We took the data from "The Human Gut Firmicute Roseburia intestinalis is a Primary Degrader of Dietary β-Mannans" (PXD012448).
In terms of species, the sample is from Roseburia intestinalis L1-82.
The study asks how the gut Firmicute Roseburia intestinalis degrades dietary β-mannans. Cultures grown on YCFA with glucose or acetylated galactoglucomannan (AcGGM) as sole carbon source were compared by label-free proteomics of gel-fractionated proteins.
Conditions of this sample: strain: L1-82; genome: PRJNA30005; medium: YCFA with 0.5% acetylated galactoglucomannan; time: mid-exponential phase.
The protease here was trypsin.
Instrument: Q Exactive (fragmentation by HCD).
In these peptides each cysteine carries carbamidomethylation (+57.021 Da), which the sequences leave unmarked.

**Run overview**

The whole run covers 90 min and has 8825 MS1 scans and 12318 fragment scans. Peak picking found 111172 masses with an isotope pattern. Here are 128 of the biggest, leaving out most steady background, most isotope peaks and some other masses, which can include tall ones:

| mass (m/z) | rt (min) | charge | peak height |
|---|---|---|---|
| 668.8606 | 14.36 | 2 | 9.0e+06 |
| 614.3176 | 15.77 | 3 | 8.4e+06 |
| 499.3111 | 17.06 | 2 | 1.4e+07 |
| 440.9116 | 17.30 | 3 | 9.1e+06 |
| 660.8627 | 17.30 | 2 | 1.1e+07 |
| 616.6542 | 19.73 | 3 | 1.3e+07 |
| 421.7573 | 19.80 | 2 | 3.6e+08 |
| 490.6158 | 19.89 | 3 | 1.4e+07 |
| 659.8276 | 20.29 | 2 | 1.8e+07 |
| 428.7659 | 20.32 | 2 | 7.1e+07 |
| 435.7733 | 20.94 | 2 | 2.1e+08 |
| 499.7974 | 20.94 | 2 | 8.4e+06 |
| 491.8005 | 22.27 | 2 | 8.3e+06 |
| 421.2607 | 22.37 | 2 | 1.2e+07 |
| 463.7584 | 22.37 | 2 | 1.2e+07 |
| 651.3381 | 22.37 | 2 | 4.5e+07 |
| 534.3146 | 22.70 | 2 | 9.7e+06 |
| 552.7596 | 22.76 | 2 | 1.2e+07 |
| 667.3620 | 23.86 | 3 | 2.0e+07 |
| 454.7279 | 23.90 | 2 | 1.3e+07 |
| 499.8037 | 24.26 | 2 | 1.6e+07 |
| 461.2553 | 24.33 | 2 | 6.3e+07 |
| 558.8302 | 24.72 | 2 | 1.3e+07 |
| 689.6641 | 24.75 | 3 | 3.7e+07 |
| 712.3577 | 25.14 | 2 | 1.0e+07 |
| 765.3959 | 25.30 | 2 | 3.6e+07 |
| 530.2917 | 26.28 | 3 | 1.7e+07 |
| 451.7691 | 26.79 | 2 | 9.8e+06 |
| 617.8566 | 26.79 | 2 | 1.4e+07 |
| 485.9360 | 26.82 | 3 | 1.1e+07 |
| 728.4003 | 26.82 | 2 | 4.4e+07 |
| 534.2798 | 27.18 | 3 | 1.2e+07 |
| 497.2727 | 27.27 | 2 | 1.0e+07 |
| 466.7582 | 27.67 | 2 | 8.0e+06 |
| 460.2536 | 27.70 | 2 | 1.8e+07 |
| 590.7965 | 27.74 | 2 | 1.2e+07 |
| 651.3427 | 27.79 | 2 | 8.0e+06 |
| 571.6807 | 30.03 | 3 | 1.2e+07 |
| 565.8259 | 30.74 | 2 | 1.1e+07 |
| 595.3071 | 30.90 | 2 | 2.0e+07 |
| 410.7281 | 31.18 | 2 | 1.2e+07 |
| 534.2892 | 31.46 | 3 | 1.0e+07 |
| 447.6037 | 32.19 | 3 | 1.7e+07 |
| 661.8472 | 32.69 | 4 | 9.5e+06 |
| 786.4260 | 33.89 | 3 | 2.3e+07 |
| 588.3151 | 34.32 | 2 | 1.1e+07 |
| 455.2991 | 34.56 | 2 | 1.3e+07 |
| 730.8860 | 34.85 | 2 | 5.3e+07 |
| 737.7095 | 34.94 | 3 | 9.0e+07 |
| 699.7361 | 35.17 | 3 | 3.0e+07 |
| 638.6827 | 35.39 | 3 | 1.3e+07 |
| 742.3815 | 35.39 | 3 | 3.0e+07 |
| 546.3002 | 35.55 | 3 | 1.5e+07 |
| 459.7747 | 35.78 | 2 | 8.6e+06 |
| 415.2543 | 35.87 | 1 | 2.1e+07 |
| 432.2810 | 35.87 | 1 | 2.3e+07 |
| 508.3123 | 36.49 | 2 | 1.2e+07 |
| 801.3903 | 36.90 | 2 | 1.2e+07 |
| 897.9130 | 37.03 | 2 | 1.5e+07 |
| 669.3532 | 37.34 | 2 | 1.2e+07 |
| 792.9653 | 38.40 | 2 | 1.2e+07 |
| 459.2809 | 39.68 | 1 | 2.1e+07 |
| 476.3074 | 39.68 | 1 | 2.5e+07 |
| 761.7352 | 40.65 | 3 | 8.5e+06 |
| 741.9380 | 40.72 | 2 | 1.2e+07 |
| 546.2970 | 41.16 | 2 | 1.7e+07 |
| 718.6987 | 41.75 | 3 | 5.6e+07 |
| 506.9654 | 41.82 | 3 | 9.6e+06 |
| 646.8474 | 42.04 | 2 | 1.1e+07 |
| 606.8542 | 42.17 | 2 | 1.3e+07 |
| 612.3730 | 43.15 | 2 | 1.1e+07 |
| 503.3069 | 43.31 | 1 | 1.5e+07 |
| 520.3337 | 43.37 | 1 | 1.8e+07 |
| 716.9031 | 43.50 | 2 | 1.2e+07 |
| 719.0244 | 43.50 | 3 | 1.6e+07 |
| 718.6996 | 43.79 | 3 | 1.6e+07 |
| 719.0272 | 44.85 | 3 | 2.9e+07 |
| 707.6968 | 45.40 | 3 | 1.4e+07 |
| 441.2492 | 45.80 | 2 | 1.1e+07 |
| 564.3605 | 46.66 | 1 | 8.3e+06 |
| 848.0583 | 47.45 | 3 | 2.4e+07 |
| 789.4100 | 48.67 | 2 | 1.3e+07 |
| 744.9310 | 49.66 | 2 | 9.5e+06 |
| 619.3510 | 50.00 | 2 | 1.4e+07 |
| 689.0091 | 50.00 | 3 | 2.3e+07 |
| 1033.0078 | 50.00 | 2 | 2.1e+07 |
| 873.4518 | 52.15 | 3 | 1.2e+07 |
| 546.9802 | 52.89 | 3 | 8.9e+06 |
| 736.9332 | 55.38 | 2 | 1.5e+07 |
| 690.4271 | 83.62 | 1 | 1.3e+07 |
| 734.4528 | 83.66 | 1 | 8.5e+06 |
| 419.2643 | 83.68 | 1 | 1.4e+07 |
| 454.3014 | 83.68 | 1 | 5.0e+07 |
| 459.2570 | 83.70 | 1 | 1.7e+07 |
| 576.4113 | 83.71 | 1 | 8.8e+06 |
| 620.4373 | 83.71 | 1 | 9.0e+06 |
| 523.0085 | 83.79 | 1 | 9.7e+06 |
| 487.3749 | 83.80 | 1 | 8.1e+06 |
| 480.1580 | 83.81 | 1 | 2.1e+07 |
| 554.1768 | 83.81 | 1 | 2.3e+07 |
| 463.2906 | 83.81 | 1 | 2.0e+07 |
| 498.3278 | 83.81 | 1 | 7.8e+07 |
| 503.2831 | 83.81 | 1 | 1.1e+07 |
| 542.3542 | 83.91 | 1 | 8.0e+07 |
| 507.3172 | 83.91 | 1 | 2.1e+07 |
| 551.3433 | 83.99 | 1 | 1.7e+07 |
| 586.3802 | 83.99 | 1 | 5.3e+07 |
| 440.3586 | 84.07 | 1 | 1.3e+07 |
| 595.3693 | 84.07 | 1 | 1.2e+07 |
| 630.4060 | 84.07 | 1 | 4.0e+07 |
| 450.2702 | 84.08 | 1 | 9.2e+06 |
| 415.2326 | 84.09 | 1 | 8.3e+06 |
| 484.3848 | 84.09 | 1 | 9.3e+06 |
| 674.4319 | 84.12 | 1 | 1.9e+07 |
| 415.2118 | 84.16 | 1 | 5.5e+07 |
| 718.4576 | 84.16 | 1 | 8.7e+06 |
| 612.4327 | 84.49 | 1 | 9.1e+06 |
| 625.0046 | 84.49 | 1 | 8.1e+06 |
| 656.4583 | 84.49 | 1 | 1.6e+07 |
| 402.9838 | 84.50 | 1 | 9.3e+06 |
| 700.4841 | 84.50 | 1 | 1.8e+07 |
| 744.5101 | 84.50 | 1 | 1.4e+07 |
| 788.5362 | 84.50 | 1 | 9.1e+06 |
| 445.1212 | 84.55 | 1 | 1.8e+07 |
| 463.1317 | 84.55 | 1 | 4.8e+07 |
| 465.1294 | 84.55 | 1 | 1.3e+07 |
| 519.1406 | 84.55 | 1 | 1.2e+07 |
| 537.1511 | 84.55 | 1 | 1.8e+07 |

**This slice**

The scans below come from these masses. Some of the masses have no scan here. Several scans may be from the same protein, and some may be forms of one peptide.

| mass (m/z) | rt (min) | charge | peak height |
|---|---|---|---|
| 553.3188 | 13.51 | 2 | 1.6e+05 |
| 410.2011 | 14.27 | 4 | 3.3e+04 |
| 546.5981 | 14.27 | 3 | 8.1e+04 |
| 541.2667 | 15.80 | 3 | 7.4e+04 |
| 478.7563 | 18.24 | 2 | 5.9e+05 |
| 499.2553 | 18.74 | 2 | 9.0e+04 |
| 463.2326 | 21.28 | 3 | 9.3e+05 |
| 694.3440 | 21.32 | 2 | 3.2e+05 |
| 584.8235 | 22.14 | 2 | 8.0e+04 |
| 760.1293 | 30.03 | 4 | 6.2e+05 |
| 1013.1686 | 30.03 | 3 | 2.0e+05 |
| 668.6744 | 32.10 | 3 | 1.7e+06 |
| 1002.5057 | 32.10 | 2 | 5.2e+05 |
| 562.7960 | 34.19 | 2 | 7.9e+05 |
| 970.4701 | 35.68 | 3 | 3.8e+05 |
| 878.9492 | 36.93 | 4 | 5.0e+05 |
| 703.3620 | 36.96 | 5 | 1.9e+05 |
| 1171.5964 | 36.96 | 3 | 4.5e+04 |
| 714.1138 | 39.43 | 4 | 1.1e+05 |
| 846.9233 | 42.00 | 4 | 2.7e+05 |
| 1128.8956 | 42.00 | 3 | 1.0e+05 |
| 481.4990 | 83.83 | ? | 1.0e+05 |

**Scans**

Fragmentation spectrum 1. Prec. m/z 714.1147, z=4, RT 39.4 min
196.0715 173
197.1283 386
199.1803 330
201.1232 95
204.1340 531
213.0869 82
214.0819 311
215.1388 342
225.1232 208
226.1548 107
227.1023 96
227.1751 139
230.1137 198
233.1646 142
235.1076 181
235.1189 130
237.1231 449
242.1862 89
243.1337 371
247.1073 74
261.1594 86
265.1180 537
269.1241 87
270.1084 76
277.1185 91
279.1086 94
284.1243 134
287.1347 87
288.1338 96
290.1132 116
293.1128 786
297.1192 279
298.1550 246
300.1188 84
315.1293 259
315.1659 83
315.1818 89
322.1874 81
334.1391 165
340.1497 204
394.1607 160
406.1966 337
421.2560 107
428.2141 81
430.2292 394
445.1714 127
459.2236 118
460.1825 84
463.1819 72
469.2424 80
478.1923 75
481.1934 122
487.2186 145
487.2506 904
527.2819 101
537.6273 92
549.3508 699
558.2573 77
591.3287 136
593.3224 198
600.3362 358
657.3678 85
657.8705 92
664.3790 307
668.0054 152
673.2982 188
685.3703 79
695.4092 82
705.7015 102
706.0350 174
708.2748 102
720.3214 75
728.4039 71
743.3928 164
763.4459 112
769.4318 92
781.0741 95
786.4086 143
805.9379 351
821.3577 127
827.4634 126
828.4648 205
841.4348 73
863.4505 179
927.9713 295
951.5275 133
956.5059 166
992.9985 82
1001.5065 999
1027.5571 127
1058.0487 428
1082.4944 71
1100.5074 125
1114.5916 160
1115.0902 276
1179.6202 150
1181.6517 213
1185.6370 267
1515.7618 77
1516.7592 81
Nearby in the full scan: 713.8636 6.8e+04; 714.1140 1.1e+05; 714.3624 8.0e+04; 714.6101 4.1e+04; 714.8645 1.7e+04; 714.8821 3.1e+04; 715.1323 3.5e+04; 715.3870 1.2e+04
Ions assigned:
- y2, 204.1340
- y4, 430.2292
- y5, 487.2506
- y6, 600.3362
- y8, 827.4634
- y9, 956.5059
- y11, 1181.6517
- y11++, 591.3287
- y14++, 805.9379
- y14+++, 537.6273
- y15++, 863.4505
- y16++, 927.9713
- y17++, 1001.5065
- y17+++, 668.0054
- y18++, 1058.0487
- y18+++, 705.7015
- y19++, 1114.5916
- y19+++, 743.3928
- y20+++, 786.4086
- y3-H2O, 315.1659
- y5-H2O, 469.2424
- y7-H2O, 695.4092
- y17-NH3++, 992.9985
- b3-H2O, 214.0819
- b4-H2O, 315.1293
- b5-H2O, 478.1923
- b7-H2O, 720.3214
- int. GPE, 284.1243
- int. TYE, 394.1607
- int. YEL, 406.1966
- int. STYE, 481.1934
- y18+++ isotope, 706.0350
- y8 isotope, 828.4648
- y19++ isotope, 1115.0902
Peptide: GSSTYELIFEDCRIPKENLLGPEGK selected as M+1 99%
Source protein: Acyl-CoA dehydrogenase, C-terminal domain protein (bcd, C7G575)

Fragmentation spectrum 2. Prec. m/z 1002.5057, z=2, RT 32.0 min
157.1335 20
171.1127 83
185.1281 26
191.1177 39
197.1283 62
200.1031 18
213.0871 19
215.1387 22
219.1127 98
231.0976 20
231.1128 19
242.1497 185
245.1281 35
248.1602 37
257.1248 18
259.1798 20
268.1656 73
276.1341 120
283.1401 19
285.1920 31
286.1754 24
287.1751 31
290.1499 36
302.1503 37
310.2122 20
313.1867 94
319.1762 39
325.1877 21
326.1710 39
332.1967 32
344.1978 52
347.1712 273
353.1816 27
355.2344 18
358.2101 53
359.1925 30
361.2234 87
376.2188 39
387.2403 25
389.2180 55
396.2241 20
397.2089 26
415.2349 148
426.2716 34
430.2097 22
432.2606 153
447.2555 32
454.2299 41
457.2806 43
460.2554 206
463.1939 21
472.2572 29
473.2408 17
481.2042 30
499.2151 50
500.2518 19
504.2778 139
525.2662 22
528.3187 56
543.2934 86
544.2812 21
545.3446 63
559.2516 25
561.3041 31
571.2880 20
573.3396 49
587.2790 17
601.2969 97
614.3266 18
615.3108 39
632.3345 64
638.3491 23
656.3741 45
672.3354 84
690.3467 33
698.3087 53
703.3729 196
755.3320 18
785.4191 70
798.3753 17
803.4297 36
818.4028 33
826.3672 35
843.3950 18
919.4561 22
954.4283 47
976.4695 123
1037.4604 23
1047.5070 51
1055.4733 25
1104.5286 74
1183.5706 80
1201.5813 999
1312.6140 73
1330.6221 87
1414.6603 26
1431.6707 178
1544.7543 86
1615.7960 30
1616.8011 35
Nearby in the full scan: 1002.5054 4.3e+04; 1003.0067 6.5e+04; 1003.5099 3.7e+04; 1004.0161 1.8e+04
Ions assigned:
- y2, 248.1602
- y3, 376.2188
- y4, 447.2555
- y5, 504.2778
- y6, 632.3345
- y7, 703.3729
- y8, 818.4028
- y9, 919.4561
- y10, 976.4695
- y11, 1047.5070
- y12, 1104.5286
- y13, 1201.5813
- y13++, 601.2969
- y14, 1330.6221
- y15, 1431.6707
- y16, 1544.7543
- y17, 1615.7960
- b2, 171.1127
- b3, 242.1497
- b4, 389.2180
- b5, 460.2554
- b6, 573.3396
- b8, 803.4297
- y3-H2O, 358.2101
- y3-NH3, 359.1925
- y6-H2O, 614.3266
- y6-NH3, 615.3108
- y13-H2O, 1183.5706
- y14-H2O, 1312.6140
- b7-H2O, 656.3741
- b8-H2O, 785.4191
- a4, 361.2234
- a5, 432.2606
- a6, 545.3446
- int. AL-CO, 157.1335
- int. AL, 185.1281
- int. AF-CO, 191.1177
- int. LT-H2O, 197.1283
- int. AQ, 200.1031
- int. TE-H2O, 213.0871
- int. LT, 215.1387
- int. AF, 219.1127
- int. TE, 231.0976
- int. AQG, 257.1248
- int. ALT-H2O, 268.1656
- int. GAF, 276.1341
- int. PGAG, 283.1401
- int. ALT, 286.1754
- int. AFA, 290.1499
- int. FAL, 332.1967
- int. GAFA, 347.1712
- int. PGAGTD, 499.2151
- y17 isotope, 1616.8011
Peptide: LGAFALTEPGAGTDAQGAQTK 99%
Source protein: Acyl-CoA dehydrogenase, C-terminal domain protein (bcd, C7G575)

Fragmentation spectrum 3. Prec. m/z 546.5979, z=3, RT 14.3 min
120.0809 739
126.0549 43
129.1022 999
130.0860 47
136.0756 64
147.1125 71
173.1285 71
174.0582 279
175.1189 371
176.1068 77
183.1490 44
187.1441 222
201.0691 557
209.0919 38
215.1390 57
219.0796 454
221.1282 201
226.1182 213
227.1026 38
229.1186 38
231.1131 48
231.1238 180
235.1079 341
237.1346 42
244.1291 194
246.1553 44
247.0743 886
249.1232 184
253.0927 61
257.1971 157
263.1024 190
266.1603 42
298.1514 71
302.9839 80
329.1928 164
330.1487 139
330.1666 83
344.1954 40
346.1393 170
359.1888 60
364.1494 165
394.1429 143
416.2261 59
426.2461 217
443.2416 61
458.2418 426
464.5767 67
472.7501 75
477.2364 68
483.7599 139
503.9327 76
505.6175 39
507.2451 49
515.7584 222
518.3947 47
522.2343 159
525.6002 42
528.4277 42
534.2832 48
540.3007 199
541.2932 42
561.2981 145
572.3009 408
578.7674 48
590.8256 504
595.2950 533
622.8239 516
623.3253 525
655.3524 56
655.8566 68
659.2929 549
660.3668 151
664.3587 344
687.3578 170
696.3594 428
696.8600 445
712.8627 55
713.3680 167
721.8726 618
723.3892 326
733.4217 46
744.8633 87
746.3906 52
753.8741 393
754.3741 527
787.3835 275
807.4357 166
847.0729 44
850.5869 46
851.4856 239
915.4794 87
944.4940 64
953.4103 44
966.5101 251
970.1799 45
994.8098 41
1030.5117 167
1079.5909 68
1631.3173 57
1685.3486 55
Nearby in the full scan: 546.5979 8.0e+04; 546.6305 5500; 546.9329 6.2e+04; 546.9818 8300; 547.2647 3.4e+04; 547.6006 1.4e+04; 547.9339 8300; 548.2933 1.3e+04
Ions assigned:
- y1, 175.1189
- y2, 246.1553
- y4, 522.2343
- y5, 659.2929
- y5++, 330.1487
- y6, 787.3835
- y7, 915.4794
- y7++, 458.2418
- y8, 1030.5117
- y8++, 515.7584
- y9++, 572.3009
- y10++, 622.8239
- y11++, 696.3594
- y11+++, 464.5767
- y12++, 753.8741
- b2, 247.0743
- b3, 394.1429
- y3-CH4SO, 329.1928
- y5-CH4SO, 595.2950
- y5-CH4SO++, 298.1514
- y6-CH4SO, 723.3892
- y7-CH4SO, 851.4856
- y7-CH4SO++, 426.2461
- y8-CH4SO, 966.5101
- y8-CH4SO++, 483.7599
- y8-NH3++, 507.2451
- y9-CH4SO, 1079.5909
- y9-CH4SO++, 540.3007
- y10-CH4SO++, 590.8256
- y11-CH4SO++, 664.3587
- y11-H2O++, 687.3578
- y12-CH4SO++, 721.8726
- y12-H2O++, 744.8633
- a2, 219.0796
- int. TLD, 330.1666
- int. DFT-H2O, 346.1393
- int. DFT, 364.1494
- int. DFTL, 477.2364
- Imm-F, 120.0809
- y10++ isotope, 623.3253
- y11++ isotope, 696.8600
- y12++ isotope, 754.3741
Peptide: MDFTLDKKHEM[Oxidation]AR 99%
Source protein: Acyl-CoA dehydrogenase, C-terminal domain protein (bcd, C7G575)

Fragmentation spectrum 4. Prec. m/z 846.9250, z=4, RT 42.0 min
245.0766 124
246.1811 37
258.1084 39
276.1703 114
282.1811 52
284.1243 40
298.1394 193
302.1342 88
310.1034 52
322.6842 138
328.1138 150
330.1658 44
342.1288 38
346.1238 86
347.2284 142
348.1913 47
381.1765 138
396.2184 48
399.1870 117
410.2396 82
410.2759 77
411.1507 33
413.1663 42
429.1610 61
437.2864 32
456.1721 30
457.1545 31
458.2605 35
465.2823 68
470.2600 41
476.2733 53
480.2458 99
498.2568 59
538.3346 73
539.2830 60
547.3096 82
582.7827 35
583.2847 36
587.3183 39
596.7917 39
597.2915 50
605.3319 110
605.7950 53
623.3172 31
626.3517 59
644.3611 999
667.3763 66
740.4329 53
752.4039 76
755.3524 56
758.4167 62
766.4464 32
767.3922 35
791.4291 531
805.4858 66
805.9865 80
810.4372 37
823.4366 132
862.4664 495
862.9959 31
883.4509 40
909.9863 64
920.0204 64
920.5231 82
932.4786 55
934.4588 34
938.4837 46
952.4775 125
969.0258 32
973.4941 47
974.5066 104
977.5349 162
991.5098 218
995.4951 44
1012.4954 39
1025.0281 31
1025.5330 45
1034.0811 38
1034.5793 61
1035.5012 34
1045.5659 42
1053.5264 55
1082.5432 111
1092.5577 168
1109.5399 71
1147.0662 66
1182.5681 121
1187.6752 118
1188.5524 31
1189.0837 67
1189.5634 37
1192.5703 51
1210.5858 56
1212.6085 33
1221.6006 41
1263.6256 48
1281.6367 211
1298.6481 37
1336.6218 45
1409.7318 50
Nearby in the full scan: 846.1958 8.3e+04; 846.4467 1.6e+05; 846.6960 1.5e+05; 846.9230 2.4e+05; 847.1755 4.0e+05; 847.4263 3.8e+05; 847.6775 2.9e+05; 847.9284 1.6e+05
Ions assigned:
- y2, 246.1811
- y3, 347.2284
- y4, 476.2733
- y5, 547.3096
- y6, 644.3611
- y6++, 322.6842
- y7, 791.4291
- y7++, 396.2184
- y8, 862.4664
- y9, 991.5098
- y10, 1092.5577
- y11, 1221.6006
- y12, 1336.6218
- b3, 348.1913
- b5, 605.3319
- b6, 752.4039
- b7, 823.4366
- b8, 952.4775
- b9, 1053.5264
- b10, 1182.5681
- b11, 1281.6367
- b12, 1409.7318
- b14++, 810.4372
- b16++, 909.9863
- b17++, 974.5066
- b18++, 1025.0281
- b19++, 1082.5432
- b20++, 1147.0662
- y4-H2O, 458.2605
- y6-H2O, 626.3517
- y9-H2O, 973.4941
- b5-H2O, 587.3183
- b8-H2O, 934.4588
- b10-H2O++, 582.7827
- b11-H2O, 1263.6256
- b21-NH3++, 1189.0837
- a9, 1025.5330
- int. DE, 245.0766
- int. QE, 258.1084
- int. FK, 276.1703
- int. PLA, 282.1811
- int. AET-H2O, 284.1243
- int. PAE, 298.1394
- int. AET, 302.1342
- int. ETD-H2O, 328.1138
- int. TEV, 330.1658
- int. ETD, 346.1238
- int. PAET, 399.1870
- int. PLAQ, 410.2396
- int. KPLA, 410.2759
- int. PAETV, 498.2568
- int. PLAQE, 539.2830
- b10-H2O++ isotope, 583.2847
Peptide: SLFKEFAETEVKPLAQETDETEAFPAETVK 99%
Source protein: Acyl-CoA dehydrogenase, C-terminal domain protein (bcd, C7G575)

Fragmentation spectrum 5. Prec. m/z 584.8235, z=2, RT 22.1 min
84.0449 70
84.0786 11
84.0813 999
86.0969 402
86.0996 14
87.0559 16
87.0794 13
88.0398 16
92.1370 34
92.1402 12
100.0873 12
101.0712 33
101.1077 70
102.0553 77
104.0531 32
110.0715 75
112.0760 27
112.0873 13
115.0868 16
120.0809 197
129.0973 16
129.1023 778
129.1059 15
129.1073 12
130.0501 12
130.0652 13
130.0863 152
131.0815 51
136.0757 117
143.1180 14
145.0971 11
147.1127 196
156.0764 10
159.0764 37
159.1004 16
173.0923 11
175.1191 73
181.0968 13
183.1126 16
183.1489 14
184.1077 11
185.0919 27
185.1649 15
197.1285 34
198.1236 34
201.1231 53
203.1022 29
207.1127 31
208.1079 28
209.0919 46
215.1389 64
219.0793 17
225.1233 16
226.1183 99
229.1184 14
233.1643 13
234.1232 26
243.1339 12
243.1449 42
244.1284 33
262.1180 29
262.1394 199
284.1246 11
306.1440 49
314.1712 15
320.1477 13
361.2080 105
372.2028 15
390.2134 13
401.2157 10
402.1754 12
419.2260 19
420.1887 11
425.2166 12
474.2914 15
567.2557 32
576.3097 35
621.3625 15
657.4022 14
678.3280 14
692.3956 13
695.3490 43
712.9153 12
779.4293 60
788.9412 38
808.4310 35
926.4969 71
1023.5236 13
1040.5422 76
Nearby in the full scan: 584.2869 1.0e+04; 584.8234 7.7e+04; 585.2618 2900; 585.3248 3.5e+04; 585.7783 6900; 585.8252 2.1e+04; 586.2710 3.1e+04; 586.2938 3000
Ions assigned:
- y1, 147.1127
- y2, 262.1394
- y3, 361.2080
- y4, 474.2914
- y5, 621.3625
- y6, 692.3956
- y7, 779.4293
- y8, 926.4969
- y9, 1040.5422
- b2, 243.1449
- b3, 390.2134
- b6, 695.3490
- b7, 808.4310
- y1-H2O, 129.1023
- y1-NH3, 130.0863
- y2-H2O, 244.1284
- b2-NH3, 226.1183
- b3-H2O, 372.2028
- b6-NH3, 678.3280
- a1, 101.1077
- parent-NH3++, 576.3097
- int. FSA, 306.1440
- int. SAFI, 419.2260
- int. NFSA, 420.1887
- Imm-K-NH3, 84.0813
- Imm-L/I, 86.0969
- Imm-N, 87.0559
- Imm-D, 88.0398
- Imm-F, 120.0809
Peptide: KNFSAFIVDK 99%
Source protein: Acyl-CoA dehydrogenase, C-terminal domain protein (bcd, C7G575)

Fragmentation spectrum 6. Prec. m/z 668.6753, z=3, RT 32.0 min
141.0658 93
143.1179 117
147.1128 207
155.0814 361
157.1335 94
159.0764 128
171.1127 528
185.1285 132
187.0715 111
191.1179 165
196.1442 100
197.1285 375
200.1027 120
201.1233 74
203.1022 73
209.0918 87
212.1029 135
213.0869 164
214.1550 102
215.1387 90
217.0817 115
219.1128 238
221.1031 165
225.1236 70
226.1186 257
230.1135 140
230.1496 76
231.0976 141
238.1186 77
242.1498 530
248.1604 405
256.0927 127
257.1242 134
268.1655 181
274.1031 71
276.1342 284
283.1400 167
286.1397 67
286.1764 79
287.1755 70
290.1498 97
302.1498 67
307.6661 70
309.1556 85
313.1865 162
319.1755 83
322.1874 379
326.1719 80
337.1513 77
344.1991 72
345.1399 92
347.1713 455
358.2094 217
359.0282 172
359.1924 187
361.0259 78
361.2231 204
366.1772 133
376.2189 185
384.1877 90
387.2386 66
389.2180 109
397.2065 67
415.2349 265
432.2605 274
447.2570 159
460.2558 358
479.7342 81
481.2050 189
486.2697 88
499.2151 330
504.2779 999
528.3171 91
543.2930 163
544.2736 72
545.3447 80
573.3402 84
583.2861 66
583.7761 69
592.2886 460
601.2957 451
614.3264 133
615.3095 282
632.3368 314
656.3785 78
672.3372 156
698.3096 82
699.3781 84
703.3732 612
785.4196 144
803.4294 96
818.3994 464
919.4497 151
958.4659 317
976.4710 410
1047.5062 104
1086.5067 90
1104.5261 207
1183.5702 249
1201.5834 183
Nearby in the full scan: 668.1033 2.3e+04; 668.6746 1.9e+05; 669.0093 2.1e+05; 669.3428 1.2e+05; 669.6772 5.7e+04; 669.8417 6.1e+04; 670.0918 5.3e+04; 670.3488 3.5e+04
The same neutral mass as scan 2, at another charge and at about the same time. The peaks in common include that scan's y7, y8, y9, y10, y11, y12, y13 and y13++.
Ions assigned:
- y1, 147.1128
- y2, 248.1604
- y3, 376.2189
- y4, 447.2570
- y5, 504.2779
- y6, 632.3368
- y7, 703.3732
- y8, 818.3994
- y9, 919.4497
- y10, 976.4710
- y11, 1047.5062
- y12, 1104.5261
- y13, 1201.5834
- y13++, 601.2957
- b2, 171.1127
- b3, 242.1498
- b4, 389.2180
- b5, 460.2558
- b6, 573.3402
- b8, 803.4294
- y2-H2O, 230.1496
- y3-H2O, 358.2094
- y3-NH3, 359.1924
- y5-H2O, 486.2697
- y6-H2O, 614.3264
- y6-NH3, 615.3095
- y6-H2O++, 307.6661
- y10-H2O, 958.4659
- y10-H2O++, 479.7342
- y13-H2O, 1183.5702
- y13-H2O++, 592.2886
- b7-H2O, 656.3785
- b8-H2O, 785.4196
- a2, 143.1179
- a3, 214.1550
- a4, 361.2231
- a5, 432.2605
- a6, 545.3447
- int. GT-H2O, 141.0658
- int. PG, 155.0814
- int. AL-CO, 157.1335
- int. GT, 159.0764
- int. AL, 185.1285
- int. DA, 187.0715
- int. AF-CO, 191.1179
- int. LT-H2O, 197.1285
- int. AQ, 200.1027
- int. TE-CO, 203.1022
- int. QT-H2O, 212.1029
- int. TE-H2O, 213.0869
- int. LT, 215.1387
- int. TD, 217.0817
- int. AF, 219.1128
- int. PGA, 226.1186
- int. QT, 230.1135
- int. TE, 231.0976
- int. GTD-H2O, 256.0927
- int. AQG, 257.1242
- int. ALT-H2O, 268.1655
- int. GTD, 274.1031
- int. GAF, 276.1342
- int. PGAG, 283.1400
- int. ALT, 286.1764
- int. AFA, 290.1498
- int. AGTD, 345.1399
- int. GAFA, 347.1713
- int. PGAGT, 384.1877
- int. PGAGTD, 499.2151
Peptide: LGAFALTEPGAGTDAQGAQTK 99%
Source protein: Acyl-CoA dehydrogenase, C-terminal domain protein (bcd, C7G575)

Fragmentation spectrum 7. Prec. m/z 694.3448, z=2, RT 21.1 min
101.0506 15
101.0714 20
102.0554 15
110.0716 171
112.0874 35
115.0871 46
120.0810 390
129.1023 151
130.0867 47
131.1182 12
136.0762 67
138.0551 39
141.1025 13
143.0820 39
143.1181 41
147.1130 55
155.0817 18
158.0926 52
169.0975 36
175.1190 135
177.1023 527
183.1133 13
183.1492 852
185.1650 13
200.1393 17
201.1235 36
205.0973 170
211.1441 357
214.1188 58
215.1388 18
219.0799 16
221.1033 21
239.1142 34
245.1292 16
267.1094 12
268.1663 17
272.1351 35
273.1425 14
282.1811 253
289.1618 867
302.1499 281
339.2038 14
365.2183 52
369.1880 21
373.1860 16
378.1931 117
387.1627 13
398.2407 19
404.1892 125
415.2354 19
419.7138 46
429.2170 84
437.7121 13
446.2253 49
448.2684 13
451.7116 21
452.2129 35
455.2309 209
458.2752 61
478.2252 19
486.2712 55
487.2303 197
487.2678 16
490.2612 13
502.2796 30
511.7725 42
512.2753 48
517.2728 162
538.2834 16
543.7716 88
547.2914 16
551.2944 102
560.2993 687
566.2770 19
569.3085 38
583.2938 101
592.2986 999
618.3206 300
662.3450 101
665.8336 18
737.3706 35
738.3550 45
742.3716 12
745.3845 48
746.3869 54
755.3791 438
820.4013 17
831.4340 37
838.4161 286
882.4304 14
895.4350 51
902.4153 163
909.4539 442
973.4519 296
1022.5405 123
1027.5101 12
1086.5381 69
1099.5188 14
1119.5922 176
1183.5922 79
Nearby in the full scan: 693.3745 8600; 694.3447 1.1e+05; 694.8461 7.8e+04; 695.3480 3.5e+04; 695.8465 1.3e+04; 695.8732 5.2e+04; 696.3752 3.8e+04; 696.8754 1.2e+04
Ions assigned:
- y1, 175.1190
- y3, 289.1618
- y4, 404.1892
- y5, 517.2728
- y6, 618.3206
- y7, 755.3791
- y7++, 378.1931
- y8, 902.4153
- y8++, 451.7116
- y9, 973.4519
- y9++, 487.2303
- y10, 1086.5381
- y10++, 543.7716
- y11, 1183.5922
- y11++, 592.2986
- y12++, 665.8336
- b2, 205.0973
- b3, 302.1499
- b4, 415.2354
- b5, 486.2712
- b10, 1099.5188
- y1-NH3, 158.0926
- y3-NH3, 272.1351
- y4-NH3, 387.1627
- y7-H2O, 737.3706
- y7-NH3, 738.3550
- y7-H2O++, 369.1880
- y8-CH4SO, 838.4161
- y8-CH4SO++, 419.7138
- y9-CH4SO, 909.4539
- y9-CH4SO++, 455.2309
- y9-H2O++, 478.2252
- y10-CH4SO, 1022.5405
- y10-CH4SO++, 511.7725
- y11-CH4SO, 1119.5922
- y11-CH4SO++, 560.2993
- y11-H2O++, 583.2938
- b6-CH4SO, 569.3085
- a2, 177.1023
- a5, 458.2752
- parent-CH4SO++, 662.3450
- int. PI-CO, 183.1492
- int. PI, 211.1441
- int. TL, 215.1388
- int. AM[Oxidation], 219.0799
- int. HT-H2O, 221.1033
- int. HT, 239.1142
- int. FP, 245.1292
- int. PIA, 282.1811
- int. PIAM[Oxidation], 429.2170
- int. PIAM[Oxidation]H, 566.2770
- Imm-H, 110.0716
- Imm-R-NH3, 112.0874
- Imm-F, 120.0810
- y10-CH4SO++ isotope, 512.2753
Peptide: GFPIAM[Oxidation]HTLDGGR 99%
Source protein: Acyl-CoA dehydrogenase, C-terminal domain protein (bcd, C7G575)

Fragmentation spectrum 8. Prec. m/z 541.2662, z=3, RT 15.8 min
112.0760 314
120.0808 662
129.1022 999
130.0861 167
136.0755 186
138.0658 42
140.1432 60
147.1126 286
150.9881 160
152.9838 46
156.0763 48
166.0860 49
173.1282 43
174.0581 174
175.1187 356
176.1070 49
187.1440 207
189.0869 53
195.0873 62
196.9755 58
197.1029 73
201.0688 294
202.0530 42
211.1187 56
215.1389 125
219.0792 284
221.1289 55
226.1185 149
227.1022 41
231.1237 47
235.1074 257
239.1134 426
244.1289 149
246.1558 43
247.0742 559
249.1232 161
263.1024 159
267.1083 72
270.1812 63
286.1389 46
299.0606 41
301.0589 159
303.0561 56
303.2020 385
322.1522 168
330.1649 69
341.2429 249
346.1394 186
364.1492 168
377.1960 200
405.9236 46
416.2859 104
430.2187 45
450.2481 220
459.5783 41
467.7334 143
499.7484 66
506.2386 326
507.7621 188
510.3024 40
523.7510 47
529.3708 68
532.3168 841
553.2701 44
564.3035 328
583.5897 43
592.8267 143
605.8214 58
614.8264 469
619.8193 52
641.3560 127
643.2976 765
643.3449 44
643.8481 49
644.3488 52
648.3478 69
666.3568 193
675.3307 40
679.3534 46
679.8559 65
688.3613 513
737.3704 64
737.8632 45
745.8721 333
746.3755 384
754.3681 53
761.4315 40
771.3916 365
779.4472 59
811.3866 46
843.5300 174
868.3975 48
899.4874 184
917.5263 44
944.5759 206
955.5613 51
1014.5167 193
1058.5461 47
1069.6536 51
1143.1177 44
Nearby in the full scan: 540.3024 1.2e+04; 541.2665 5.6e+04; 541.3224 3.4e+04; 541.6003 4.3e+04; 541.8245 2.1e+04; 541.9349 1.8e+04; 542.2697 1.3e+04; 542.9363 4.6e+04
Relative to scan 3, the neutral mass is about 16.00 Da lighter. Shared peaks include that scan's b2, y1 and y2. Moved by the same mass, divided by the ion's charge: scan 3's y4 to 506.2386, y5 to 643.2976, y5++ to 322.1522, y6 to 771.3916, y7 to 899.4874.
Ions assigned:
- y1, 175.1187
- y2, 246.1558
- y3, 377.1960
- y4, 506.2386
- y5, 643.2976
- y5++, 322.1522
- y6, 771.3916
- y7, 899.4874
- y7++, 450.2481
- y8, 1014.5167
- y8++, 507.7621
- y9++, 564.3035
- y10++, 614.8264
- y11++, 688.3613
- y12++, 745.8721
- b2, 247.0742
- y6-NH3, 754.3681
- y10-H2O++, 605.8214
- y11-H2O++, 679.3534
- a2, 219.0792
- int. TLD, 330.1649
- int. DFT-H2O, 346.1394
- int. DFT, 364.1492
- Imm-F, 120.0808
- y11-H2O++ isotope, 679.8559
- y12++ isotope, 746.3755
Peptide: MDFTLDKKHEMAR 99%
Source protein: Acyl-CoA dehydrogenase, C-terminal domain protein (bcd, C7G575)

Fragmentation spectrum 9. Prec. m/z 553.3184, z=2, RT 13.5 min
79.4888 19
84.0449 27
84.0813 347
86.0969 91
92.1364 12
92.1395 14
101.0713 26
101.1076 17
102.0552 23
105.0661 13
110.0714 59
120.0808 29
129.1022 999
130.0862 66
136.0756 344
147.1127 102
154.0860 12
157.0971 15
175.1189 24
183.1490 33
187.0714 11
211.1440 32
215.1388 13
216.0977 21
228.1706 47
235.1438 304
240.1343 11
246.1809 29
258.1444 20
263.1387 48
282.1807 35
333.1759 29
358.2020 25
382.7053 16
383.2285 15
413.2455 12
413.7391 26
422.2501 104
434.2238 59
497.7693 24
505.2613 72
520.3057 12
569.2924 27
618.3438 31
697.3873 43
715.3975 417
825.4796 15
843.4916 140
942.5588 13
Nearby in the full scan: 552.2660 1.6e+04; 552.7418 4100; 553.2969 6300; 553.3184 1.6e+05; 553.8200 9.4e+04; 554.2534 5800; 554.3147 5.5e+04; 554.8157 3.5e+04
Ions assigned:
- y1, 147.1127
- y3, 333.1759
- y4, 434.2238
- y5, 505.2613
- y6, 618.3438
- y7, 715.3975
- y7++, 358.2020
- y8, 843.4916
- y8++, 422.2501
- y9, 942.5588
- b2, 263.1387
- y1-H2O, 129.1022
- y1-NH3, 130.0862
- y2-H2O, 258.1444
- y7-H2O, 697.3873
- y8-H2O, 825.4796
- y8-H2O++, 413.2455
- y8-NH3++, 413.7391
- a2, 235.1438
- int. PL-CO, 183.1490
- int. GE, 187.0714
- int. PL, 211.1440
- int. VK, 228.1706
- int. PLA, 282.1807
- int. PLAT, 383.2285
- int. PLATGE, 569.2924
- Imm-E-H2O, 84.0449
- Imm-K-NH3, 84.0813
- Imm-L/I, 86.0969
- Imm-K, 101.1076
- Imm-E, 102.0552
- Imm-Y, 136.0756
Peptide: YVKPLATGEK 99%
Source protein: Acyl-CoA dehydrogenase, C-terminal domain protein (bcd, C7G575)

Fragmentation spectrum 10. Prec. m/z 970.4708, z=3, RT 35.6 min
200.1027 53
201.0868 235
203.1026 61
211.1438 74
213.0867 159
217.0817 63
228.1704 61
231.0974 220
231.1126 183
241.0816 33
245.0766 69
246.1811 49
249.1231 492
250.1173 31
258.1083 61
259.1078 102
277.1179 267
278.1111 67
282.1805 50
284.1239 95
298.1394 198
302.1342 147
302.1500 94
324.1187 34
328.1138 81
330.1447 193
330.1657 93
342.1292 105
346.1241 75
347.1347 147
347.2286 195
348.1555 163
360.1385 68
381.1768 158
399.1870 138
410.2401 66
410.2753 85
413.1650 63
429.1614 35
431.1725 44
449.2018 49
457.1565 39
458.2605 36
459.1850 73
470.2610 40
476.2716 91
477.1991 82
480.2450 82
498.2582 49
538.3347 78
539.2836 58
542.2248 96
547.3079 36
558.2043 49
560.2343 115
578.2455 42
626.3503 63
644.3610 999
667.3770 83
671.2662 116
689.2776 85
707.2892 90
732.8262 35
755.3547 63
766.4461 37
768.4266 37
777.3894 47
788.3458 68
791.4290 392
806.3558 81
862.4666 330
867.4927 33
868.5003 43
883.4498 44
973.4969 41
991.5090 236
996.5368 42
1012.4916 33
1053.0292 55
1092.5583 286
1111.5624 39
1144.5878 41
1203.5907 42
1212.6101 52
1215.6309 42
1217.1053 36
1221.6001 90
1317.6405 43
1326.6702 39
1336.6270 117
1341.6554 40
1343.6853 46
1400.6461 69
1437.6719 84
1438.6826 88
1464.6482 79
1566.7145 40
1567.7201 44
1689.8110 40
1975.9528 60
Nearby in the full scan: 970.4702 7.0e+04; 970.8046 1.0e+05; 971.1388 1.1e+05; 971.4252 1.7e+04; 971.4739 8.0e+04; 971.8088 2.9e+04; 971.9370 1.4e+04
Compared with scan 4, the neutral mass is about 475.28 Da lighter. Shared peaks include that scan's y5, y6, y7, y8, y9, y10, y11 and y12. Shifted by that mass: that scan's b6 to 277.1179 (b2 here), b7 to 348.1555 (b3 here), b8 to 477.1991 (b4 here), b9 to 578.2455 (b5 here), b10 to 707.2892 (b6 here).
Ions assigned:
- y2, 246.1811
- y3, 347.2286
- y4, 476.2716
- y5, 547.3079
- y6, 644.3610
- y7, 791.4290
- y8, 862.4666
- y9, 991.5090
- y10, 1092.5583
- y11, 1221.6001
- y12, 1336.6270
- y13, 1437.6719
- y14, 1566.7145
- y18, 1975.9528
- y22++, 1217.1053
- b2, 277.1179
- b3, 348.1555
- b4, 477.1991
- b5, 578.2455
- b6, 707.2892
- b7, 806.3558
- b10, 1144.5878
- b11, 1215.6309
- b12, 1343.6853
- y2-H2O, 228.1704
- y4-H2O, 458.2605
- y6-H2O, 626.3503
- y9-H2O, 973.4969
- y11-H2O, 1203.5907
- b2-H2O, 259.1078
- b3-H2O, 330.1447
- b4-H2O, 459.1850
- b5-H2O, 560.2343
- b6-H2O, 689.2776
- b7-H2O, 788.3458
- a2, 249.1231
- a4, 449.2018
- int. AQ, 200.1027
- int. AE, 201.0868
- int. ET-CO, 203.1026
- int. PL, 211.1438
- int. ET-H2O, 213.0867
- int. TD, 217.0817
- int. ET, 231.0974
- int. DE, 245.0766
- int. QE, 258.1083
- int. PLA, 282.1805
- int. AET-H2O, 284.1239
- int. PAE, 298.1394
- int. AET, 302.1342
- int. ETD-H2O, 328.1138
- int. TEV, 330.1657
- int. ETE-H2O, 342.1292
- int. ETD, 346.1241
- int. ETE, 360.1385
- int. PAET, 399.1870
- int. PLAQ, 410.2401
- int. KPLA, 410.2753
- int. PAETV, 498.2582
- int. PLAQE, 539.2836
- y13 isotope, 1438.6826
- y14 isotope, 1567.7201
Peptide: EFAETEVKPLAQETDETEAFPAETVK 99%
Source protein: Acyl-CoA dehydrogenase, C-terminal domain protein (bcd, C7G575)

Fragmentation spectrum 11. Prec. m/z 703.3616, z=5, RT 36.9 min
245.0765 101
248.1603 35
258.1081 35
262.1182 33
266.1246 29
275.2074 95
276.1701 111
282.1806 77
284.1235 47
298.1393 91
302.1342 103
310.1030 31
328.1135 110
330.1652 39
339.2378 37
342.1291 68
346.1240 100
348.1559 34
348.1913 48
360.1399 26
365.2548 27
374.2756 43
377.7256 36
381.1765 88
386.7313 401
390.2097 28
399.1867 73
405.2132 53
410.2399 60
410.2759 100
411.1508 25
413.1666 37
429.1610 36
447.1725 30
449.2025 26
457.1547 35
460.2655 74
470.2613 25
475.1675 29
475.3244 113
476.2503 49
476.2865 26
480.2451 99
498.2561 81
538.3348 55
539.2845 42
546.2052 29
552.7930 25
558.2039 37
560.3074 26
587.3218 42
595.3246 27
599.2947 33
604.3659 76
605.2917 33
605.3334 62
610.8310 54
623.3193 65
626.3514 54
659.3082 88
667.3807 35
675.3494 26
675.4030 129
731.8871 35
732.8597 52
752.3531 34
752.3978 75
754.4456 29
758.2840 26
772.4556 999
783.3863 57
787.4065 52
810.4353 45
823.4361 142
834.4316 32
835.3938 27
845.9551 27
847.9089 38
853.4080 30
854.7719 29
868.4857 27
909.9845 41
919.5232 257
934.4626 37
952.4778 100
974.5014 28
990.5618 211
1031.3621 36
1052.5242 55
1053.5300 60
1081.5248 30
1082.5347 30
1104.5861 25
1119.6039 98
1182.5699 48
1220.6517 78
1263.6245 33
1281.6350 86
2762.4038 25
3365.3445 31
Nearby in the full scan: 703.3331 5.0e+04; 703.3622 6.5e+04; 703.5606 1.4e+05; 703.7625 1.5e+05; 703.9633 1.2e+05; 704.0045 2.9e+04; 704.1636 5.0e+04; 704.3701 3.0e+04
Against scan 4, this peptide measures about 128.10 Da heavier. Recurring here: that scan's b8, b9, b10, b11, b14++, b16++, b17++ and b19++. Moved by the same mass: that scan's y2 to 374.2756 (y3 here), y3 to 475.3244 (y4 here), y4 to 604.3659 (y5 here), y5 to 675.4030 (y6 here), y6 to 772.4556 (y7 here).
Ions assigned:
- y2, 275.2074
- y3, 374.2756
- y4, 475.3244
- y5, 604.3659
- y6, 675.4030
- y7, 772.4556
- y7++, 386.7313
- y8, 919.5232
- y8++, 460.2655
- y9, 990.5618
- y10, 1119.6039
- y10++, 560.3074
- y11, 1220.6517
- y11++, 610.8310
- y12++, 675.3494
- y13++, 732.8597
- y14++, 783.3863
- y15++, 847.9089
- y19++, 1052.5242
- b3, 348.1913
- b4, 476.2865
- b5, 605.3334
- b6, 752.3978
- b7, 823.4361
- b8, 952.4778
- b9, 1053.5300
- b10, 1182.5699
- b11, 1281.6350
- b14++, 810.4353
- b15++, 845.9551
- b16++, 909.9845
- b17++, 974.5014
- b19++, 1082.5347
- y7-H2O, 754.4456
- y7-H2O++, 377.7256
- b5-H2O, 587.3218
- b8-H2O, 934.4626
- b11-H2O, 1263.6245
- int. DE, 245.0765
- int. QE, 258.1081
- int. FK, 276.1701
- int. PLA, 282.1806
- int. AET-H2O, 284.1235
- int. PAE, 298.1393
- int. AET, 302.1342
- int. ETD-H2O, 328.1135
- int. TEV, 330.1652
- int. KPL, 339.2378
- int. ETE-H2O, 342.1291
- int. ETD, 346.1240
- int. EFA, 348.1559
- int. ETE, 360.1399
- int. PAET, 399.1867
- int. FKE, 405.2132
- int. PLAQ, 410.2399
- int. KPLA, 410.2759
- int. TDET, 447.1725
- int. FAET, 449.2025
- int. ETDE, 475.1675
- int. KEFA, 476.2503
- int. PAETV, 498.2561
- int. PLAQE, 539.2845
- int. PAETVK, 626.3514
Peptide: SLFKEFAETEVKPLAQETDETEAFPAETVKK 99%
Source protein: Acyl-CoA dehydrogenase, C-terminal domain protein (bcd, C7G575)

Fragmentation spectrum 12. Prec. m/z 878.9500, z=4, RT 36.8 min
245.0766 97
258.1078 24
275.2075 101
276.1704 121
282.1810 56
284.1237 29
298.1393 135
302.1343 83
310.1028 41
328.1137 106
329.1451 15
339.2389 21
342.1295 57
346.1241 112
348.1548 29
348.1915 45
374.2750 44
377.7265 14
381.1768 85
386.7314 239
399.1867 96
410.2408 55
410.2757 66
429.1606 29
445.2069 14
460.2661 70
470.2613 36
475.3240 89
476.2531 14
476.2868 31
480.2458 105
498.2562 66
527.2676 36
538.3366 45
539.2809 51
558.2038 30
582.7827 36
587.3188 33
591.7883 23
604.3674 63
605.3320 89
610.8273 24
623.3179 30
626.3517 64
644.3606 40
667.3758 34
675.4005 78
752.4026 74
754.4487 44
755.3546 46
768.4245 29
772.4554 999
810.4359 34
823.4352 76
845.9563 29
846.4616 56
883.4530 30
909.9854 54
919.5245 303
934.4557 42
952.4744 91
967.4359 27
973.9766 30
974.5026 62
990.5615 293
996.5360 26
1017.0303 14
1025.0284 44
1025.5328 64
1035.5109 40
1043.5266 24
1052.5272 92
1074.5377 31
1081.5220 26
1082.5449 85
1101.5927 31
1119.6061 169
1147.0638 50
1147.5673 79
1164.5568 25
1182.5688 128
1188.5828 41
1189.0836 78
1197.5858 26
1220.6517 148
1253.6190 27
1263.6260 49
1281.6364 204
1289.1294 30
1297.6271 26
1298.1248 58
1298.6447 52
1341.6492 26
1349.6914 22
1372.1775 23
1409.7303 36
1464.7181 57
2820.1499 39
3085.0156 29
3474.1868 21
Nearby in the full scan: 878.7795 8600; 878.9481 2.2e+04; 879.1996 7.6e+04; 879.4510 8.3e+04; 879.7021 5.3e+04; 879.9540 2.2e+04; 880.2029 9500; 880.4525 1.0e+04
Same neutral mass as scan 11, at another charge and at about the same time. The peaks in common include that scan's y7++, y8, y8++, y9, y10, y11, y11++ and y19++.
Ions assigned:
- y2, 275.2075
- y3, 374.2750
- y4, 475.3240
- y5, 604.3674
- y6, 675.4005
- y7, 772.4554
- y7++, 386.7314
- y8, 919.5245
- y8++, 460.2661
- y9, 990.5615
- y10, 1119.6061
- y11, 1220.6517
- y11++, 610.8273
- y12, 1349.6914
- y13, 1464.7181
- y19++, 1052.5272
- b3, 348.1915
- b4, 476.2868
- b5, 605.3320
- b6, 752.4026
- b7, 823.4352
- b8, 952.4744
- b9++, 527.2676
- b10, 1182.5688
- b10++, 591.7883
- b11, 1281.6364
- b12, 1409.7303
- b14++, 810.4359
- b15++, 845.9563
- b16++, 909.9854
- b17++, 974.5026
- b18++, 1025.0284
- b19++, 1082.5449
- b20++, 1147.0638
- b21++, 1197.5858
- b23++, 1297.6271
- y7-H2O, 754.4487
- y7-H2O++, 377.7265
- y10-H2O, 1101.5927
- y19-H2O++, 1043.5266
- y25-H2O++, 1372.1775
- b5-H2O, 587.3188
- b9-H2O, 1035.5109
- b10-H2O, 1164.5568
- b10-H2O++, 582.7827
- b11-H2O, 1263.6260
- b21-H2O++, 1188.5828
- b21-NH3++, 1189.0836
- int. DE, 245.0766
- int. QE, 258.1078
- int. FK, 276.1704
- int. PLA, 282.1810
- int. AET-H2O, 284.1237
- int. PAE, 298.1393
- int. AET, 302.1343
- int. ETD-H2O, 328.1137
- int. AQE, 329.1451
- int. KPL, 339.2389
- int. ETD, 346.1241
- int. EFA, 348.1548
- int. PAET, 399.1867
- int. PLAQ, 410.2408
- int. KPLA, 410.2757
- int. EAFP, 445.2069
- int. KEFA, 476.2531
- int. PAETV, 498.2562
- int. PLAQE, 539.2809
- int. PAETVK, 626.3517
- b15++ isotope, 846.4616
- b18++ isotope, 1025.5328
- b20++ isotope, 1147.5673
- b23++ isotope, 1298.1248
Peptide: SLFKEFAETEVKPLAQETDETEAFPAETVKK 99%
Source protein: Acyl-CoA dehydrogenase, C-terminal domain protein (bcd, C7G575)

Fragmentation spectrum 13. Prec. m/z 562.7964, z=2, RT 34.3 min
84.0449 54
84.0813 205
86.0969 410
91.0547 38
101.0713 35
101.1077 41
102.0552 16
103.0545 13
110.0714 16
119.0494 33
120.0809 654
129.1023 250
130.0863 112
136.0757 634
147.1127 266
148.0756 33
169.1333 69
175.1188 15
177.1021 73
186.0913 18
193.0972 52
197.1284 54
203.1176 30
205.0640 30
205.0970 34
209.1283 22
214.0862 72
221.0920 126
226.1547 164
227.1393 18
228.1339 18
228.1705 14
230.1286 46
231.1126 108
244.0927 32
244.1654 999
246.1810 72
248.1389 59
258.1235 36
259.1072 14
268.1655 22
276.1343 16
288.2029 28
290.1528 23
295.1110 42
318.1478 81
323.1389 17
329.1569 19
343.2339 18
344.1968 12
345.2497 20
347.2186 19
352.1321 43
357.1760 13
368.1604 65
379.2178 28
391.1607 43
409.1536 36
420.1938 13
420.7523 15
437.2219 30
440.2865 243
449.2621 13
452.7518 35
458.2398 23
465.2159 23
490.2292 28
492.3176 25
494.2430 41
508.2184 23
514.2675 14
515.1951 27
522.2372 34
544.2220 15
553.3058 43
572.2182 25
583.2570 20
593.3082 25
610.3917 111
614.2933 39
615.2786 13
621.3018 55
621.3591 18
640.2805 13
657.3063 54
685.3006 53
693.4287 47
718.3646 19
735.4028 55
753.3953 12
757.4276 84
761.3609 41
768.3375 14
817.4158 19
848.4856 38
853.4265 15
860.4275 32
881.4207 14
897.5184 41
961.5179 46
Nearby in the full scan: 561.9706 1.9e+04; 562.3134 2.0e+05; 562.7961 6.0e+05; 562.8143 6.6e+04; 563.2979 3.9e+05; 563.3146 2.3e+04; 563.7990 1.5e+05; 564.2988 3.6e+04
Ions assigned:
- y1, 147.1127
- y2, 244.1654
- y3, 343.2339
- y4, 440.2865
- y6, 610.3917
- y7, 757.4276
- y7++, 379.2178
- y8++, 452.7518
- y9, 961.5179
- b2, 221.0920
- b3, 368.1604
- b4, 515.1951
- b5, 572.2182
- b6, 685.3006
- b8, 881.4207
- y1-H2O, 129.1023
- y1-NH3, 130.0863
- y2-H2O, 226.1547
- y2-NH3, 227.1393
- y7-CH4SO, 693.4287
- y7-CH4SO++, 347.2186
- y8-CH4SO++, 420.7523
- y9-CH4SO, 897.5184
- b5-CH4SO, 508.2184
- b6-CH4SO, 621.3018
- a2, 193.0972
- a5, 544.2220
- a6, 657.3063
- a8, 853.4265
- int. PV-CO, 169.1333
- int. GF-CO, 177.1021
- int. PV, 197.1284
- int. M[Oxidation]G, 205.0640
- int. GF, 205.0970
- int. GIP, 268.1655
- int. FM[Oxidation], 295.1110
- int. M[Oxidation]GI, 318.1478
- int. GFM[Oxidation], 352.1321
- int. GFM[Oxidation]G, 409.1536
- int. FM[Oxidation]GI, 465.2159
- Imm-K-NH3, 84.0813
- Imm-L/I, 86.0969
- Imm-K, 101.1077
- Imm-F, 120.0809
- Imm-Y, 136.0757
Peptide: YGFM[Oxidation]GIPVPK 99%
Source protein: Acyl-CoA dehydrogenase, C-terminal domain protein (bcd, C7G575)

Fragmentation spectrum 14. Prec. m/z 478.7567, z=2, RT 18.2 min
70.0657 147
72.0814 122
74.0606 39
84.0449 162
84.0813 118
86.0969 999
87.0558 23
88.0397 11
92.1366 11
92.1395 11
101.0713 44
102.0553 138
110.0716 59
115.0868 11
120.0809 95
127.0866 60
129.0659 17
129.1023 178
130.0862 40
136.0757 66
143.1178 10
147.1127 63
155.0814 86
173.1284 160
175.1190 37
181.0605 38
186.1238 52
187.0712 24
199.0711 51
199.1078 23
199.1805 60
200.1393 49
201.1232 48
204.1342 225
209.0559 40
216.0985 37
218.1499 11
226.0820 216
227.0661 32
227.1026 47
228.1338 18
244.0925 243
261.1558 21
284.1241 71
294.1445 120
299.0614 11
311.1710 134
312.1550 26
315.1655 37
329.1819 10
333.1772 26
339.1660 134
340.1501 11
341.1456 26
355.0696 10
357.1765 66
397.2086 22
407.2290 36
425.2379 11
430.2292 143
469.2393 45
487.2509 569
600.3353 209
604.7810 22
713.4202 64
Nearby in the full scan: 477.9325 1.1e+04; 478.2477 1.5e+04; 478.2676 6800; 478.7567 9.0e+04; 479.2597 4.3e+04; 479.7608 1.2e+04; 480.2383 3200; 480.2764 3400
Ions assigned:
- y1, 147.1127
- y2, 204.1342
- y3, 333.1772
- y4, 430.2292
- y5, 487.2509
- y6, 600.3353
- y7, 713.4202
- b2, 244.0925
- b3, 357.1765
- y1-H2O, 129.1023
- y1-NH3, 130.0862
- y2-H2O, 186.1238
- y3-H2O, 315.1655
- y5-H2O, 469.2393
- b2-H2O, 226.0820
- b2-NH3, 227.0661
- b3-H2O, 339.1660
- b3-NH3, 340.1501
- a1, 102.0553
- a2, 216.0985
- a3, 329.1819
- int. GP-CO, 127.0866
- int. GP, 155.0814
- int. EG, 187.0712
- int. PE-CO, 199.1078
- int. NL-CO, 200.1393
- int. PE, 227.1026
- int. NL, 228.1338
- int. GPE, 284.1241
- int. GPEG, 341.1456
- int. LGPE, 397.2086
- Imm-P, 70.0657
- Imm-E-H2O, 84.0449
- Imm-K-NH3, 84.0813
- Imm-L/I, 86.0969
- Imm-N, 87.0558
Peptide: ENLLGPEGK 99%
Source protein: Acyl-CoA dehydrogenase, C-terminal domain protein (bcd, C7G575)

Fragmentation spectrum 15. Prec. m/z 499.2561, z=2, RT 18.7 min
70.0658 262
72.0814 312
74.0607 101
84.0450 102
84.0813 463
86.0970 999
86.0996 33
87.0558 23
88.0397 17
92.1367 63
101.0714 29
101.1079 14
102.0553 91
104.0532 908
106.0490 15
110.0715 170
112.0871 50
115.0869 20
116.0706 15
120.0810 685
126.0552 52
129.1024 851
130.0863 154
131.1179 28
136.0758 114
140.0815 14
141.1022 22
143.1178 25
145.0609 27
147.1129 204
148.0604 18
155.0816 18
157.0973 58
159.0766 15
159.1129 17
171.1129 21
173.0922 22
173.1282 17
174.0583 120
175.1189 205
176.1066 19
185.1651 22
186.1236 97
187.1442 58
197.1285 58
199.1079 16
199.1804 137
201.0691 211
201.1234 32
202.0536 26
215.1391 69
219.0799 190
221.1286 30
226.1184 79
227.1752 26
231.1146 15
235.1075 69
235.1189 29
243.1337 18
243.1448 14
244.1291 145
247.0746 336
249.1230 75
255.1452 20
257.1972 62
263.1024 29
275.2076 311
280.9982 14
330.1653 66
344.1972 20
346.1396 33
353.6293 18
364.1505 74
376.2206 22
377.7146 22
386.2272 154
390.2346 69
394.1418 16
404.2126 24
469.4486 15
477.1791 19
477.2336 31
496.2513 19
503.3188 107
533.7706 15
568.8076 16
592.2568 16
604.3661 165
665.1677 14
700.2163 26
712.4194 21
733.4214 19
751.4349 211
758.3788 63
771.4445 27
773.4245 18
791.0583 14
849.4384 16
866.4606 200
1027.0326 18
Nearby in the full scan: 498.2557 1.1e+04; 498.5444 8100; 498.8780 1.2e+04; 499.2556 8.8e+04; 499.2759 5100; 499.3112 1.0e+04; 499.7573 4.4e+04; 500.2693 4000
Against scan 8, this peptide measures about 624.28 Da lighter. The peaks in common include that scan's b2. Moved by the same mass, divided by the ion's charge: scan 8's y6 to 147.1129 (y1 here), y7 to 275.2076 (y2 here), y8 to 390.2346 (y3 here), y11++ to 376.2206 (y6++ here).
Ions assigned:
- y1, 147.1129
- y2, 275.2076
- y3, 390.2346
- y4, 503.3188
- y5, 604.3661
- y6, 751.4349
- y6++, 376.2206
- y7, 866.4606
- b2, 247.0746
- b3, 394.1418
- y1-H2O, 129.1024
- y1-NH3, 130.0863
- y2-H2O, 257.1972
- y6-H2O, 733.4214
- y7-NH3, 849.4384
- b4-H2O, 477.1791
- a2, 219.0799
- int. TL-CO, 187.1442
- int. TL-H2O, 197.1285
- int. TL, 215.1391
- int. FT-CO, 221.1286
- int. FT-H2O, 231.1146
- int. DF-CO, 235.1075
- int. DK, 244.1291
- int. FT, 249.1230
- int. DF, 263.1024
- int. TLD, 330.1653
- int. DFT-H2O, 346.1396
- int. DFT, 364.1505
- int. DFTL, 477.2336
- Imm-T, 74.0607
- Imm-K-NH3, 84.0813
- Imm-L/I, 86.0970
- Imm-D, 88.0397
- Imm-K, 101.1079
- Imm-M, 104.0532
- Imm-F, 120.0810
Peptide: MDFTLDKK 99%
Source protein: Acyl-CoA dehydrogenase, C-terminal domain protein (bcd, C7G575)

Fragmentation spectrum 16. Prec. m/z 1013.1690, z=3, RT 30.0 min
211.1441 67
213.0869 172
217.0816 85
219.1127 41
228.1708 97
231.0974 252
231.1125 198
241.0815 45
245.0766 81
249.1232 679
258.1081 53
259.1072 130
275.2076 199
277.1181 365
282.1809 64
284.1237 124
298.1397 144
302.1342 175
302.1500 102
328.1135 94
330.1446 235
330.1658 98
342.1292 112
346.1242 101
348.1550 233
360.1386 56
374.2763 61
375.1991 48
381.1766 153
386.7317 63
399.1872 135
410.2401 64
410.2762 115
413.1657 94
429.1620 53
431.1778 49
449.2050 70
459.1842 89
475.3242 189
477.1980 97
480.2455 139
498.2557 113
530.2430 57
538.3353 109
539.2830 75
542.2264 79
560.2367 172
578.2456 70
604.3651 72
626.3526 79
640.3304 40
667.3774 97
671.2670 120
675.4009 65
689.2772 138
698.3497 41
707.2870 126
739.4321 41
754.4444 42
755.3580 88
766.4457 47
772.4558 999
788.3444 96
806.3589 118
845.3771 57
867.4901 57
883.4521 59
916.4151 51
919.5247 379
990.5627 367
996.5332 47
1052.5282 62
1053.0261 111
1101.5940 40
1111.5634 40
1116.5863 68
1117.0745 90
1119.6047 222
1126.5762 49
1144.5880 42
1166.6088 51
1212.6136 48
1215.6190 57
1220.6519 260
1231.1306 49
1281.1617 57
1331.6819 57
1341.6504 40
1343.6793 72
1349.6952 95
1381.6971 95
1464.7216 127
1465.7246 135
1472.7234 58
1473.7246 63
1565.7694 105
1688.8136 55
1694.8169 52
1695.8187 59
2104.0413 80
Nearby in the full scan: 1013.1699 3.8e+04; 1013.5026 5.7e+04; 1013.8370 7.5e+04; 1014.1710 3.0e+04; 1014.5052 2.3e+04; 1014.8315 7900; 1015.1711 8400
Against scan 10, this peptide measures about 128.09 Da heavier. The peaks in common include scan 10's b3, b4, b5, b6, b7, b10, b11 and b12. Moved by the same mass: that scan's y2 to 374.2763 (y3 here), y3 to 475.3242 (y4 here), y4 to 604.3651 (y5 here), y5 to 675.4009 (y6 here), y6 to 772.4558 (y7 here).
Ions assigned:
- y2, 275.2076
- y3, 374.2763
- y4, 475.3242
- y5, 604.3651
- y6, 675.4009
- y7, 772.4558
- y7++, 386.7317
- y8, 919.5247
- y9, 990.5627
- y10, 1119.6047
- y11, 1220.6519
- y12, 1349.6952
- y13, 1464.7216
- y14, 1565.7694
- y15, 1694.8169
- y19, 2104.0413
- y19++, 1052.5282
- y23++, 1281.1617
- b2, 277.1181
- b3, 348.1550
- b4, 477.1980
- b5, 578.2456
- b6, 707.2870
- b7, 806.3589
- b10, 1144.5880
- b11, 1215.6190
- b12, 1343.6793
- b13, 1472.7234
- b15, 1688.8136
- y7-H2O, 754.4444
- y10-H2O, 1101.5940
- y12-H2O, 1331.6819
- b2-H2O, 259.1072
- b3-H2O, 330.1446
- b4-H2O, 459.1842
- b5-H2O, 560.2367
- b6-H2O, 689.2772
- b7-H2O, 788.3444
- b10-H2O, 1126.5762
- a2, 249.1232
- a4, 449.2050
- a10, 1116.5863
- int. PL, 211.1441
- int. ET-H2O, 213.0869
- int. TD, 217.0816
- int. FA, 219.1127
- int. VK, 228.1708
- int. ET, 231.0974
- int. DE, 245.0766
- int. QE, 258.1081
- int. PLA, 282.1809
- int. AET-H2O, 284.1237
- int. PAE, 298.1397
- int. AET, 302.1342
- int. ETD-H2O, 328.1135
- int. TEV, 330.1658
- int. ETE-H2O, 342.1292
- int. ETD, 346.1242
- int. ETE, 360.1386
- int. PAET, 399.1872
- int. PLAQ, 410.2401
- int. KPLA, 410.2762
- int. AETE, 431.1778
- int. PAETV, 498.2557
- int. PLAQE, 539.2830
- int. PAETVK, 626.3526
- int. PLAQET, 640.3304
- y19++ isotope, 1053.0261
- y13 isotope, 1465.7246
- b13 isotope, 1473.7246
- y15 isotope, 1695.8187
Peptide: EFAETEVKPLAQETDETEAFPAETVKK 99%
Source protein: Acyl-CoA dehydrogenase, C-terminal domain protein (bcd, C7G575)

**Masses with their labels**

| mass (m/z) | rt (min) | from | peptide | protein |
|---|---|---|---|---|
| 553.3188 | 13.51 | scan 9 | YVKPLATGEK | bcd |
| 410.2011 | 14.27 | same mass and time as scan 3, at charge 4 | MDFTLDKKHEM[Oxidation]AR | bcd |
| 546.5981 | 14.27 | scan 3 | MDFTLDKKHEM[Oxidation]AR | bcd |
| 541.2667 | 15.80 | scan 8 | MDFTLDKKHEMAR | bcd |
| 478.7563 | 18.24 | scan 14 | ENLLGPEGK | bcd |
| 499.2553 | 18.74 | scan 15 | MDFTLDKK | bcd |
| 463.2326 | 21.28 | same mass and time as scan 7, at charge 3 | GFPIAM[Oxidation]HTLDGGR | bcd |
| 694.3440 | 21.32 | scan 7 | GFPIAM[Oxidation]HTLDGGR | bcd |
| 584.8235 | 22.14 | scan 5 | KNFSAFIVDK | bcd |
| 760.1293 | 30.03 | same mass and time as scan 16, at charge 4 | EFAETEVKPLAQETDETEAFPAETVKK | bcd |
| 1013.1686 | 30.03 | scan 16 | EFAETEVKPLAQETDETEAFPAETVKK | bcd |
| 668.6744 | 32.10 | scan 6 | LGAFALTEPGAGTDAQGAQTK | bcd |
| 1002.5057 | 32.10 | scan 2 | LGAFALTEPGAGTDAQGAQTK | bcd |
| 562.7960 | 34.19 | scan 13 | YGFM[Oxidation]GIPVPK | bcd |
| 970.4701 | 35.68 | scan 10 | EFAETEVKPLAQETDETEAFPAETVK | bcd |
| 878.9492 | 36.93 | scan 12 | SLFKEFAETEVKPLAQETDETEAFPAETVKK | bcd |
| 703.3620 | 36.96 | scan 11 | SLFKEFAETEVKPLAQETDETEAFPAETVKK | bcd |
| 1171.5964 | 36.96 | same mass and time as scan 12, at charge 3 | SLFKEFAETEVKPLAQETDETEAFPAETVKK | bcd |
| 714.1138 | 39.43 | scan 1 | GSSTYELIFEDCRIPKENLLGPEGK selected as M+1 | bcd |
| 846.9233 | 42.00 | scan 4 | SLFKEFAETEVKPLAQETDETEAFPAETVK | bcd |
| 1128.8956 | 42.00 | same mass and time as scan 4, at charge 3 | SLFKEFAETEVKPLAQETDETEAFPAETVK | bcd |
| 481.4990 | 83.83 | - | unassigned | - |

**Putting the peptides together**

- Scans 1, 2, 3, 4, 5, 6, 7, 8, 9, 10, 11, 12, 13, 14, 15 and 16: 13 peptides of Acyl-CoA dehydrogenase, C-terminal domain protein (bcd, C7G575). These scans cover residues 1-44, 48-57, 110-140, 184-193 and 211-248 of its 384 residues.